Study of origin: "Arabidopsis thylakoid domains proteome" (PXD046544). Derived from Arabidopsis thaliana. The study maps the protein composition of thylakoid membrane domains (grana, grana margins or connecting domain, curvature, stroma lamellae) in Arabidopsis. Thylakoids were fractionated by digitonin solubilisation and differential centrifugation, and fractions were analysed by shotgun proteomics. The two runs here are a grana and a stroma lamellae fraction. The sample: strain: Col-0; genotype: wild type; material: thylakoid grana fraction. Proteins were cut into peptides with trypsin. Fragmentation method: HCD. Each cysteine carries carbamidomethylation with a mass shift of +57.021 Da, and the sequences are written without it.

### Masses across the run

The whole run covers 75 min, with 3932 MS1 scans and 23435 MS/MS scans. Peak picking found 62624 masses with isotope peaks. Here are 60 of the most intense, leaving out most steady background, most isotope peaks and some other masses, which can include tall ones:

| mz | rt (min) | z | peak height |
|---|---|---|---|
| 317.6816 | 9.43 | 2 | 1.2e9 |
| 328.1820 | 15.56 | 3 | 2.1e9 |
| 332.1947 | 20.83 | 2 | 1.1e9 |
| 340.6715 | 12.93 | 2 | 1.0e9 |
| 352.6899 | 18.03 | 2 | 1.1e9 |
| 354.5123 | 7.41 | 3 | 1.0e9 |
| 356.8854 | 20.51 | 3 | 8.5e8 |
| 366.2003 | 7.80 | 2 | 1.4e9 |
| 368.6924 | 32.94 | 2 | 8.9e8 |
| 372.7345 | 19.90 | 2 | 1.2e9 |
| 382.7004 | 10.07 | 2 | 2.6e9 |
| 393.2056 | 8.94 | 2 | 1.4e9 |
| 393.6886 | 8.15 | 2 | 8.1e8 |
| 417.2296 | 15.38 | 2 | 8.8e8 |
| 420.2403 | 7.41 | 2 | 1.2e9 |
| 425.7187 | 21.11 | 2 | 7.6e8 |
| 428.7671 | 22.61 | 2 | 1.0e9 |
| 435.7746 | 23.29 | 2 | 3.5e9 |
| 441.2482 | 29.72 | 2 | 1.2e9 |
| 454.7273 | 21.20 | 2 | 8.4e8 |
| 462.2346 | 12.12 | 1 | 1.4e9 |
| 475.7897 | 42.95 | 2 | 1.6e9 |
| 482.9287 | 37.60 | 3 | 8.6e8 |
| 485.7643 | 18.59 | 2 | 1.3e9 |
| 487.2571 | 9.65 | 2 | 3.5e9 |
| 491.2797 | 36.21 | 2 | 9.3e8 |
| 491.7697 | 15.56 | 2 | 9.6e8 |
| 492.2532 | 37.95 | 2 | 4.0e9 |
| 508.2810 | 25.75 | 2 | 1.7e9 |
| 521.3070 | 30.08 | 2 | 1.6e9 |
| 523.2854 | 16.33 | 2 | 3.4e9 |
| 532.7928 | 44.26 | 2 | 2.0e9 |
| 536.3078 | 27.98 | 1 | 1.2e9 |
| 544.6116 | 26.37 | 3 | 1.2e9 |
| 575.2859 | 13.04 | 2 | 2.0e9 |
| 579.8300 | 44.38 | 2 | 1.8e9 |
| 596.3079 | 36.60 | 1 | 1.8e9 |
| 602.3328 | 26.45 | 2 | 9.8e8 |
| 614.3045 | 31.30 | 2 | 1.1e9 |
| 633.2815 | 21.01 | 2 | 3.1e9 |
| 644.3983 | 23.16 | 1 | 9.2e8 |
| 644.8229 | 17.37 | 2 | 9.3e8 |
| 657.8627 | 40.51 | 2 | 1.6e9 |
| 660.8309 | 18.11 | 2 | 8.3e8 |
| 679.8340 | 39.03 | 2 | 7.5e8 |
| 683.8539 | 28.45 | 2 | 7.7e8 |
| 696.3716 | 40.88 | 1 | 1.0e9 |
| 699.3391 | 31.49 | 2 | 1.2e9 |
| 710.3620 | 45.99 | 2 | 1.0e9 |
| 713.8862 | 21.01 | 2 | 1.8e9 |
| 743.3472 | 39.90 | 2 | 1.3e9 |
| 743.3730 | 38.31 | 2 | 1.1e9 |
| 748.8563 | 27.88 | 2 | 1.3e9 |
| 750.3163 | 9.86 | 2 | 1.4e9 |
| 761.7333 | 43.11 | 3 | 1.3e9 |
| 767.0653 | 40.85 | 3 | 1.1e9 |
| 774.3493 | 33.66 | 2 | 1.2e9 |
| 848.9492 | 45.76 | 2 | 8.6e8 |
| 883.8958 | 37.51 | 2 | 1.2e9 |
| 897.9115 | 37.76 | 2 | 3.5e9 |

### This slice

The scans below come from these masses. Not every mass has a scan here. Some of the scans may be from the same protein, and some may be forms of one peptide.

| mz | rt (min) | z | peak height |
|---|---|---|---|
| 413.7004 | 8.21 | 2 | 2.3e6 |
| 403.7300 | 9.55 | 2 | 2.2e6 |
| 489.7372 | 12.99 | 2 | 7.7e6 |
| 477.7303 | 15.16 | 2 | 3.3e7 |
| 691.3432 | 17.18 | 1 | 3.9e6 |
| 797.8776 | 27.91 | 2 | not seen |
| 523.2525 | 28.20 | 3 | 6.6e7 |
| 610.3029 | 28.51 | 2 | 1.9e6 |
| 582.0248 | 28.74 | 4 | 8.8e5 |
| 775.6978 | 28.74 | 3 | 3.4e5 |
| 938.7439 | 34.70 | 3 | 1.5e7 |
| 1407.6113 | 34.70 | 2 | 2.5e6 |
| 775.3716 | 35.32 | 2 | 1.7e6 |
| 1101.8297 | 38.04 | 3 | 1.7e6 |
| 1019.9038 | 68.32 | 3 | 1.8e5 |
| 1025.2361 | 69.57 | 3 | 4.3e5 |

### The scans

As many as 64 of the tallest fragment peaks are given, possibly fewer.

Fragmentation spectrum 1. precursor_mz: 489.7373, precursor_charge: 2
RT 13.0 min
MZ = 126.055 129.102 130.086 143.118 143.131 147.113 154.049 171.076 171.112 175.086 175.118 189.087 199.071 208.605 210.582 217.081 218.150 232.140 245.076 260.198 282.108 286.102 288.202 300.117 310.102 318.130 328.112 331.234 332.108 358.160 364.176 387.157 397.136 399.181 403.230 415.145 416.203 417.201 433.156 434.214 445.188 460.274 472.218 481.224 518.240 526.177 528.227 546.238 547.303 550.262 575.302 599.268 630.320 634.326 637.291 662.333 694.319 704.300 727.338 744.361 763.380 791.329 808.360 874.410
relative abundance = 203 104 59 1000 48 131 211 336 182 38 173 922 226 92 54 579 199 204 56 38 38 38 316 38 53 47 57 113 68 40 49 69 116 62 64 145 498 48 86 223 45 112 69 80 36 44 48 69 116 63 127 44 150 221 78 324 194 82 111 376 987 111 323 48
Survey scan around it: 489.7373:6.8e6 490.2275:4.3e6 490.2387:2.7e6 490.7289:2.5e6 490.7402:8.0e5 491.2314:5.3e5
Peak assignments:
143.118  a2
744.361  y7-CH4SO
808.360  y7
288.202  y2
694.319  y6
171.112  b2
175.118  y1
630.320  y6-CH4SO
791.329  y7-NH3
481.224  parent-NH3^2
637.291  y5
403.230  y3
550.262  y4
Top candidate: GINGSM(ox)DLR
How sure: 0.99
Protein: Photosystem II 10 kDa polypeptide, chloroplastic (PSBR, P27202)

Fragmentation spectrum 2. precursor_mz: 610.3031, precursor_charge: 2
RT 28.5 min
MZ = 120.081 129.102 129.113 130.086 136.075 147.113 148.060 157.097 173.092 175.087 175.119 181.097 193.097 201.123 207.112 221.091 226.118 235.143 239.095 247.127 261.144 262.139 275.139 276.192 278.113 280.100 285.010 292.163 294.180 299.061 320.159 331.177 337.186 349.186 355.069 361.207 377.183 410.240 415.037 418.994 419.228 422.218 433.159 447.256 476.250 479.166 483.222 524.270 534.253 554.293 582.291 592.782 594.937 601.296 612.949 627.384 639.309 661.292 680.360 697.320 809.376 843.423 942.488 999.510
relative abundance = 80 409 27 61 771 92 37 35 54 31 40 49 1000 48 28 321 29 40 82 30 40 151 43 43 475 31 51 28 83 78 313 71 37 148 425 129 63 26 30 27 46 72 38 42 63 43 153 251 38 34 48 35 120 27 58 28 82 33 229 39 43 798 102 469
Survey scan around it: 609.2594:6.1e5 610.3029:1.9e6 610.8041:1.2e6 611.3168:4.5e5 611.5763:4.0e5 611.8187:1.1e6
Peak assignments:
193.097  a2
843.423  y6
136.075  immonium Y
278.113  b3
999.510  y8
129.102  y1-H2O
221.091  b2
320.159  int YK(fo)
524.270  y4
680.360  y5
483.222  int YK(fo)Y
262.139  y2
349.186  a4
361.207  y3
942.488  y7
147.113  y1
422.218  y6^2
377.183  b4
476.250  int GVYK(fo)
130.086  y1-NH3
582.291  int VYK(fo)Y
419.228  int VYK(fo)
534.253  int K(fo)YVD
157.097  int GV
292.163  int YK(fo)-CO
601.296  parent-H2O^2
Top candidate: GYGVYK(fo)YVDK
How sure: 0.90
Protein: Photosystem II 10 kDa polypeptide, chloroplastic (PSBR, P27202)

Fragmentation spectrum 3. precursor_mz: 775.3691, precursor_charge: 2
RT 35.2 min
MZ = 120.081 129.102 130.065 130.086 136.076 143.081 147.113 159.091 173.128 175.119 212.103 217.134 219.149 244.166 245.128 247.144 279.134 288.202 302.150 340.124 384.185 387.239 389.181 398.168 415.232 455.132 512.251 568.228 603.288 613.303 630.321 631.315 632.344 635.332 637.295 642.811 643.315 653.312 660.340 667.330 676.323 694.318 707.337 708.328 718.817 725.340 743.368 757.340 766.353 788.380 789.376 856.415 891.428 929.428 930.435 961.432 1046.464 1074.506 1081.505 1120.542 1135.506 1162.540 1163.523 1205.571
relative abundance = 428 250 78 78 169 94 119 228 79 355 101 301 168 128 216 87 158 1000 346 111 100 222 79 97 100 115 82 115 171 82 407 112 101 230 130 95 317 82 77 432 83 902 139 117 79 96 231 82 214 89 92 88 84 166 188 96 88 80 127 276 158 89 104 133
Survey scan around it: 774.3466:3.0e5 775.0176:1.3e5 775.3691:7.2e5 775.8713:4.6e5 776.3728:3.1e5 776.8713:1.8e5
Relative to scan 1, the neutral mass is about 571.26 Da heavier. Shared peaks include scan 1's y1, y2, y5 and y6.
Peak assignments:
288.202  y2
694.318  y6
667.330  y12^2
120.081  immonium F
630.321  y6-CH4SO
175.119  y1
302.150  int PFG
743.368  parent-CH4SO^2
635.332  y12-CH4SO^2
603.288  y11^2
637.295  y5
415.232  int PFGI
961.432  y9
856.415  b8
512.251  int PFGIN(-nh3)
Top candidate: TDKPFGIN(-nh3)GSM(ox)DLR
How sure: 0.70
Protein: Photosystem II 10 kDa polypeptide, chloroplastic (PSBR, P27202), if the peptide is right

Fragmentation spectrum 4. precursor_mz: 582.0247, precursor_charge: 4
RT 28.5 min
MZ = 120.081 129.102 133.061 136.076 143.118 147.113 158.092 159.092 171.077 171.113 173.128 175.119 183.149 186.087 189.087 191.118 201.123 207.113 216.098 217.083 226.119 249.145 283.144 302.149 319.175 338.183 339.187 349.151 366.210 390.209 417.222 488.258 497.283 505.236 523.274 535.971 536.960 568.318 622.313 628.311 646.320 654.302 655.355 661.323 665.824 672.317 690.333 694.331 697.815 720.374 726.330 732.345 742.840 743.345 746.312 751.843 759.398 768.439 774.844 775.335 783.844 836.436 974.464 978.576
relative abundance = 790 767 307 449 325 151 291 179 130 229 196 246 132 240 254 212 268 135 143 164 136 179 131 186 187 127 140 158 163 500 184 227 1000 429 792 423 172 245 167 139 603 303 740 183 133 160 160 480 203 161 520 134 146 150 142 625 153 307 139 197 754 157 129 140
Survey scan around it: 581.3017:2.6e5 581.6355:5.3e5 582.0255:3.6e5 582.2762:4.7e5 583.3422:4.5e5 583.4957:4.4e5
Peak assignments:
523.274  y10^2
120.081  immonium F
783.844  y15^2
751.843  y15-CH4SO^2
646.320  b6
726.330  y14^2
390.209  y4
694.331  y14-CH4SO^2
505.236  y5
654.302  y12^2
158.092  y1-NH3
189.087  a2
175.119  y1
697.815  y13^2
775.335  y15-NH3^2
319.175  y3
302.149  y3-NH3
661.323  y7
217.083  b2
759.398  b7
216.098  int ASG
774.844  y15-H2O^2
628.311  b6-H2O
665.824  y13-CH4SO^2
Top candidate: TDKPFGIN(deam)GSM(ox)DLRDGVDASGR
How sure: 0.99
Protein: Photosystem II 10 kDa polypeptide, chloroplastic (PSBR, P27202)

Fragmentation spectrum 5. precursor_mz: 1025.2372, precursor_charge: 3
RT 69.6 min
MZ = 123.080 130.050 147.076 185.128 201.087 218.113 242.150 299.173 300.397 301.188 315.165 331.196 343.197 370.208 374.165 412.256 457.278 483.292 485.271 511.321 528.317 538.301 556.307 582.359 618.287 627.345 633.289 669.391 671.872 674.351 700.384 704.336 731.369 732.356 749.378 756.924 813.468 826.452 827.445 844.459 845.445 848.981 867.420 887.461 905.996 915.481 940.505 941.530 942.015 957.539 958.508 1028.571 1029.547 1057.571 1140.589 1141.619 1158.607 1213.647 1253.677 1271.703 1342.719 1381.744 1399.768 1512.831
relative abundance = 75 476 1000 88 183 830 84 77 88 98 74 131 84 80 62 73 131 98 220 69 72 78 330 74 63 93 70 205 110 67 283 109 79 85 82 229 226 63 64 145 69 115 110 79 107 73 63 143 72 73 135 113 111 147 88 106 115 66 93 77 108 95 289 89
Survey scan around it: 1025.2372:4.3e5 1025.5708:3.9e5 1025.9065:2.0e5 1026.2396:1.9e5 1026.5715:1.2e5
Peak assignments:
147.076  y1
218.113  y2
130.050  y1-NH3
556.307  b7
485.271  b6
669.391  b8
201.087  y2-NH3
1057.571  b11
457.278  a6
331.196  y3
1158.607  b12
867.420  y8
1381.744  b15-H2O
1253.677  b13-H2O
1512.831  b16
185.128  int LA
343.197  int TGLA
242.150  int GLA
887.461  b9
538.301  b7-H2O
299.173  int LAGG
1271.703  b13
315.165  b4
374.165  int NTSA
Top candidate: GGVTGLAIW(diox)AVTLAGILAGGALLVYNTSALAQ
How sure: 0.90
Protein: Photosystem II 10 kDa polypeptide, chloroplastic (PSBR, P27202)

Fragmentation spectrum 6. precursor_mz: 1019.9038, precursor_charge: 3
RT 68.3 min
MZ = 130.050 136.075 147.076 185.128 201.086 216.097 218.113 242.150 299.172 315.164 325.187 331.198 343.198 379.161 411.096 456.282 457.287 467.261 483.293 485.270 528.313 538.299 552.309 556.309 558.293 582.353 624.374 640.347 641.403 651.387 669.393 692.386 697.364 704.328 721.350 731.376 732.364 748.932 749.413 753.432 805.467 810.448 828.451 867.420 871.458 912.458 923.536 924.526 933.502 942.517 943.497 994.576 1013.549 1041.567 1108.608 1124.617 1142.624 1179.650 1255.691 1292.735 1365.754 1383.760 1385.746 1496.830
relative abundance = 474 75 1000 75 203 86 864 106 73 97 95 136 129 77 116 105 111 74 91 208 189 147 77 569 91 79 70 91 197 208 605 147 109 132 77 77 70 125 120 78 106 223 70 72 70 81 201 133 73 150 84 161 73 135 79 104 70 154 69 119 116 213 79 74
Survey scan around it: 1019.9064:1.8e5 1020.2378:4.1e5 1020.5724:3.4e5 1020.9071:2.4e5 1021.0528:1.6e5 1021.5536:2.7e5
Peak assignments:
147.076  y1
218.113  y2
669.393  b8
556.309  b7
130.050  y1-NH3
1383.760  b15
485.270  b6
651.387  b8-H2O
201.086  y2-NH3
528.313  a7
942.517  b10
538.299  b7-H2O
331.198  y3
1041.567  b11
343.198  int TGLA
1365.754  b15-H2O
242.150  int GLA
1124.617  b12-H2O
315.164  b4
216.097  int NT
379.161  int YNT
136.075  immonium Y
185.128  int LA
1496.830  b16
467.261  b6-H2O
299.172  int LAGG
867.420  y8
871.458  b9
1142.624  b12
1255.691  b13
Top candidate: GGVTGLAIW(ox)AVTLAGILAGGALLVYNTSALAQ
How sure: 0.40
Protein: Photosystem II 10 kDa polypeptide, chloroplastic (PSBR, P27202), if the peptide is right

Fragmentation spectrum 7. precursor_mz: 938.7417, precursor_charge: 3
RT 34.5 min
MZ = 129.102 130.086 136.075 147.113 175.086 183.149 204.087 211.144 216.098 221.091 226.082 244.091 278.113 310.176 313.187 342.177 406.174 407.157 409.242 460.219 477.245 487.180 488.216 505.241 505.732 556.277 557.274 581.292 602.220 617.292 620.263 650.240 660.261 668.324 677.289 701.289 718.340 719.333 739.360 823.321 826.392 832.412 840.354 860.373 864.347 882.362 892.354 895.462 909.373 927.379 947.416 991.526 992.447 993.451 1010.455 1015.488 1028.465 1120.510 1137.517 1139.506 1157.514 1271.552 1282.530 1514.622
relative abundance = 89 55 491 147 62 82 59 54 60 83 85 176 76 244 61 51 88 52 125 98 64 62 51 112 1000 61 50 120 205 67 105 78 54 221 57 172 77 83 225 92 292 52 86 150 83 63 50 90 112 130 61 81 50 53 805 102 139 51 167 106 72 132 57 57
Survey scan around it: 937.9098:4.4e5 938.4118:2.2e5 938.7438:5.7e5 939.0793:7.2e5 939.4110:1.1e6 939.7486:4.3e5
Peak assignments:
505.732  y9-H2O^2
1010.455  y9-H2O
136.075  immonium Y
826.392  y8
310.176  y2
739.360  y7
668.324  y6
244.091  int NE
1137.517  b11
147.113  y1
1028.465  y9
1271.552  y11
927.379  b9
409.242  y3
581.292  y5
505.241  b5
909.373  b9-H2O
1139.506  y10-H2O
620.263  b6
823.321  b8-NH3
129.102  y1-H2O
406.174  b4
840.354  b8
226.082  int NE-H2O
221.091  b2
183.149  int PI-CO
278.113  int YN
1157.514  y10
617.292  int PIYNE
477.245  a5
487.180  int NENE
216.098  int ASG
677.289  b7
1514.622  y13
130.086  y1-NH3
211.144  int PI
660.261  b7-NH3
407.157  int YNE
488.216  b5-NH3
342.177  int GANV
Top candidate: YGANVDGYSPIYNENEW(ox)SASGDVYK
How sure: 0.90
Protein: Photosystem II 10 kDa polypeptide, chloroplastic (PSBR, P27202)

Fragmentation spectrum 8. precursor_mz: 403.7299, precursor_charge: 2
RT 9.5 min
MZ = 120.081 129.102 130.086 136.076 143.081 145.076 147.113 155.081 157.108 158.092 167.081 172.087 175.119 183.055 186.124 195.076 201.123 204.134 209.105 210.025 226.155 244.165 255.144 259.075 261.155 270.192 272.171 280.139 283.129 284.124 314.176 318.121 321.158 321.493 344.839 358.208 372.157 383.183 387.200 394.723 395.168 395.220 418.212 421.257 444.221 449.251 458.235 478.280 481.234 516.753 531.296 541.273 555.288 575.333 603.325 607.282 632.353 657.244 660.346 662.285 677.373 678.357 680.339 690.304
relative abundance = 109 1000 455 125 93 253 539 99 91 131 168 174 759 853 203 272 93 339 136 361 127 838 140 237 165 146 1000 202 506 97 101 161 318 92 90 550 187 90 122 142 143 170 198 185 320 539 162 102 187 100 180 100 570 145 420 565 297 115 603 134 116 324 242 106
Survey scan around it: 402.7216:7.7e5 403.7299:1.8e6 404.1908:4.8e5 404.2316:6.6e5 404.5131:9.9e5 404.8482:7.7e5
Peak assignments:
129.102  y1-H2O
660.346  b6
147.113  y1
130.086  y1-NH3
603.325  b5
204.134  y2
632.353  a6
186.124  y2-H2O
395.220  parent-NH3^2
261.155  y3
270.192  b2
575.333  a5
394.723  parent-H2O^2
120.081  immonium F
Top candidate: RLEFGGK
How sure: 0.85
Protein: F21B7.2 (At1g03390, Q9LR83)

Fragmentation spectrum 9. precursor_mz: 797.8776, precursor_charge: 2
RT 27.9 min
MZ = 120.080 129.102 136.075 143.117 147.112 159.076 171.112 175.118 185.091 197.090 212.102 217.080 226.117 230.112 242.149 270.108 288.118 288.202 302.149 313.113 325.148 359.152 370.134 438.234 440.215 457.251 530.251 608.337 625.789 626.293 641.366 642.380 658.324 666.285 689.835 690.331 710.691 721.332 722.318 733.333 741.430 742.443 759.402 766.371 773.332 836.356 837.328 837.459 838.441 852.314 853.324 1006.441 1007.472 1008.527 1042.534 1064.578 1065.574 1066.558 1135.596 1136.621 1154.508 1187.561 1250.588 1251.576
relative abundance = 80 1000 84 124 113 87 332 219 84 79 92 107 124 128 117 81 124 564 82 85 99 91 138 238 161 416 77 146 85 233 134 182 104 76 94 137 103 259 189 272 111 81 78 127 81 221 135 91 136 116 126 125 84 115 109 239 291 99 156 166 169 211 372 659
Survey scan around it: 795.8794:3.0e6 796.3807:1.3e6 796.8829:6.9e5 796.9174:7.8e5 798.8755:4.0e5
Peak assignments:
288.202  y2
1250.588  y11
836.356  y7
175.118  y1
722.318  y6
690.331  y12^2 isotope
217.080  b2
689.835  y12^2
625.789  y11^2
120.080  immonium F
759.402  b7
Top candidate: TDKPFGINGS(fo)M(ox)DLR
How sure: 0.40
Protein: Photosystem II 10 kDa polypeptide, chloroplastic (PSBR, P27202), if the peptide is right

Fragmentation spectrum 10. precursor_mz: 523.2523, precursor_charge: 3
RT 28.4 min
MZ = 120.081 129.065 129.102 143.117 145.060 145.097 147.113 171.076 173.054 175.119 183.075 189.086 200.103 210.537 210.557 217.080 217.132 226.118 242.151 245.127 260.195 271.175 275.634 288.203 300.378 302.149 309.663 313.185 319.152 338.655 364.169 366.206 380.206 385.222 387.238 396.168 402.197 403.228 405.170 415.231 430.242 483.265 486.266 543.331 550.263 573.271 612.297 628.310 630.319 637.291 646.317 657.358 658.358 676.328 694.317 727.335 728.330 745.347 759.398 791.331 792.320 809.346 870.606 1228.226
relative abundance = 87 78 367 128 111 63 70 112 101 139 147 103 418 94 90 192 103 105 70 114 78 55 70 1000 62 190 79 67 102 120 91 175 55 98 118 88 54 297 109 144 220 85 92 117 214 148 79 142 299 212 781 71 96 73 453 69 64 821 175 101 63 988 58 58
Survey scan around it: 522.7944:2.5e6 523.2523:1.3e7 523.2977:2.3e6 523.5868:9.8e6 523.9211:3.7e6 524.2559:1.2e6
Compared with scan 4, this peptide measures about 757.33 Da lighter. The peaks in common include scan 4's b2, b6, b7 and y1. Moved by the same mass, divided by the ion's charge: scan 4's y12^2 to 275.634 (y4^2 here), y13^2 to 319.152 (y5^2 here), y15^2 to 405.170 (y7^2 here).
Peak assignments:
288.203  y2
809.346  y7
745.347  y7-CH4SO
646.317  b6
694.317  y6
630.319  y6-CH4SO
403.228  y3
430.242  int KPFG
550.263  y4
637.291  y5
217.080  b2
302.149  int PFG
759.398  b7
415.231  int PFGI
628.310  b6-H2O
175.119  y1
338.655  y6-H2O^2
245.127  int PF
145.060  int GS
405.170  y7^2
189.086  a2
217.132  int PF-CO
319.152  y5^2
173.054  int N(deam)G
791.331  y7-H2O
385.222  y3-H2O
486.266  y4-CH4SO
396.168  y7-H2O^2
120.081  immonium F
612.297  y11^2
676.328  y12^2
275.634  y4^2
792.320  y7-NH3
380.206  b7^2
271.175  y2-NH3
Top candidate: TDKPFGIN(deam)GSM(ox)DLR
How sure: 0.99
Protein: Photosystem II 10 kDa polypeptide, chloroplastic (PSBR, P27202)

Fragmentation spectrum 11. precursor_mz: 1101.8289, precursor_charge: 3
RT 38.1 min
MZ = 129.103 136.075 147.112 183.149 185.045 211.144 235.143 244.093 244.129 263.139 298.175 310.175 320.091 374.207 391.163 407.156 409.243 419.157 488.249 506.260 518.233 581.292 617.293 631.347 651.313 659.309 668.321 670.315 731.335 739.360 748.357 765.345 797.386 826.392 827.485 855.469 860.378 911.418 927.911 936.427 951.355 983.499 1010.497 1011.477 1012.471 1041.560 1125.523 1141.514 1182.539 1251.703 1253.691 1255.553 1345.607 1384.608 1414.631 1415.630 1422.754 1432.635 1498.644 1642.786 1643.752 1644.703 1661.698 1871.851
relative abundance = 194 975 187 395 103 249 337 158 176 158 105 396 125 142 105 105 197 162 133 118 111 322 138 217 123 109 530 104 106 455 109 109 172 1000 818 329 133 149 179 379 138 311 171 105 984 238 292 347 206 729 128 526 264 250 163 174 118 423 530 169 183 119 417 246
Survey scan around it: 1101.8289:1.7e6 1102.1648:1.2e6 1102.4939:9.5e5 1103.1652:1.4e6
Compared with scan 7, the neutral mass is about 489.26 Da heavier. The peaks in common include scan 7's y1, y2, y3, y5, y6, y7 and y8.
Peak assignments:
826.392  y8
1012.471  y9
136.075  immonium Y
668.321  y6
1498.644  y13
1255.553  y11
739.360  y7
1432.635  b13
1661.698  y14
310.175  y2
183.149  int PI-CO
936.427  y16^2
1141.514  y10
235.143  a2
581.292  y5
1125.523  b10
1345.607  b12
1384.608  y12
211.144  int PI
1871.851  y16
1182.539  b11
409.243  y3
129.103  y1-H2O
147.112  y1
927.911  y16-NH3^2
244.129  int DK
1415.630  b13-NH3
797.386  b7
1010.497  b9
1642.786  b15
1414.631  b13-H2O
263.139  b2
244.093  int NE
911.418  b8
374.207  int PIY
617.293  int PIYNE
488.249  b4-H2O
651.313  b5-H2O
1644.703  y14-NH3
506.260  b4
765.345  b14^2
731.335  int PIYNEN
298.175  int SPI
407.156  int YNE
Top candidate: YVDKYGANVDGYSPIYNENEWSASGDVYK
How sure: 0.99
Protein: Photosystem II 10 kDa polypeptide, chloroplastic (PSBR, P27202)

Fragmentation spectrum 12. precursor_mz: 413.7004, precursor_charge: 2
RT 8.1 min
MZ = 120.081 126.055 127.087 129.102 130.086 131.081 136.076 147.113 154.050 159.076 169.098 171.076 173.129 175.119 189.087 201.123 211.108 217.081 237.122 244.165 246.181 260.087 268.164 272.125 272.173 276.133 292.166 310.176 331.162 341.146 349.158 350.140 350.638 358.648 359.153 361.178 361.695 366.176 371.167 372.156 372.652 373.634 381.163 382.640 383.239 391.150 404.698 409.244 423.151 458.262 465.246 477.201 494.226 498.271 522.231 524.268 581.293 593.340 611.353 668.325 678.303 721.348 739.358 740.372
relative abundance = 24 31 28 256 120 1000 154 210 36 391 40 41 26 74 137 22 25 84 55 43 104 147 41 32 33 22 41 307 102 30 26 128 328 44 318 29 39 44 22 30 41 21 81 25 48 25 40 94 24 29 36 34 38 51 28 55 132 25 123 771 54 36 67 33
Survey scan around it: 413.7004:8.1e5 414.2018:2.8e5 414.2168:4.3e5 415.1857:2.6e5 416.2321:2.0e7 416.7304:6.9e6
Against scan 11, the neutral mass is about 2477.08 Da lighter. The peaks in common include that scan's y1, y2, y3, y5, y6 and y7.
Peak assignments:
131.081  a2
668.325  y6
159.076  b2
359.153  int SGDV
310.176  y2
129.102  y1-H2O
147.113  y1
136.076  immonium Y
260.087  int SGD
581.293  y5
130.086  y1-NH3
409.244  y3
739.358  y7
524.268  y4
292.166  y2-H2O
404.698  parent-H2O^2
721.348  y7-H2O
272.125  int GDV
361.178  y7-H2O^2
Top candidate: SASGDVYK
How sure: 0.99
Protein: Photosystem II 10 kDa polypeptide, chloroplastic (PSBR, P27202)

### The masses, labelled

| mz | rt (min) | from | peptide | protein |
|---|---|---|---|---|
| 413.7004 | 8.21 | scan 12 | SASGDVYK | PSBR |
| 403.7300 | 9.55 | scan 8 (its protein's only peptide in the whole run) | RLEFGGK | F21B7.2 (Q9LR83) (rests on one peptide) |
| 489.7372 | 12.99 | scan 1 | GINGSM(ox)DLR | PSBR |
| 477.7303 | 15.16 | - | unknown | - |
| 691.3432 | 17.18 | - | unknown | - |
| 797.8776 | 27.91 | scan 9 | TDKPFGINGS(fo)M(ox)DLR (only a guess) | PSBR, if the peptide is right |
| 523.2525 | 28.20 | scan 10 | TDKPFGIN(deam)GSM(ox)DLR | PSBR |
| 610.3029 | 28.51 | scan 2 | GYGVYK(fo)YVDK | PSBR |
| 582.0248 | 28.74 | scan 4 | TDKPFGIN(deam)GSM(ox)DLRDGVDASGR | PSBR |
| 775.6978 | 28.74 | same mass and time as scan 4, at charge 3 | TDKPFGIN(deam)GSM(ox)DLRDGVDASGR | PSBR |
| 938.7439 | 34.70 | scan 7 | YGANVDGYSPIYNENEW(ox)SASGDVYK | PSBR |
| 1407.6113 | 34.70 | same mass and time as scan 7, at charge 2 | YGANVDGYSPIYNENEW(ox)SASGDVYK | PSBR |
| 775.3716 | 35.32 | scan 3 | TDKPFGIN(-nh3)GSM(ox)DLR (uncertain) | PSBR, if the peptide is right |
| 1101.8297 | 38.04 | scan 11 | YVDKYGANVDGYSPIYNENEWSASGDVYK | PSBR |
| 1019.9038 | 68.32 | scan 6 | GGVTGLAIW(ox)AVTLAGILAGGALLVYNTSALAQ (only a guess) | PSBR, if the peptide is right |
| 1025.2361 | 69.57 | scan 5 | GGVTGLAIW(diox)AVTLAGILAGGALLVYNTSALAQ | PSBR |

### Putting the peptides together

- Scans 1, 2, 4, 5, 7, 10, 11 and 12: 8 peptides of Photosystem II 10 kDa polypeptide, chloroplastic (PSBR, P27202). These scans cover residues 49-70 and 74-140 of its 140 residues. Scans 3, 6 and 9 may belong here too.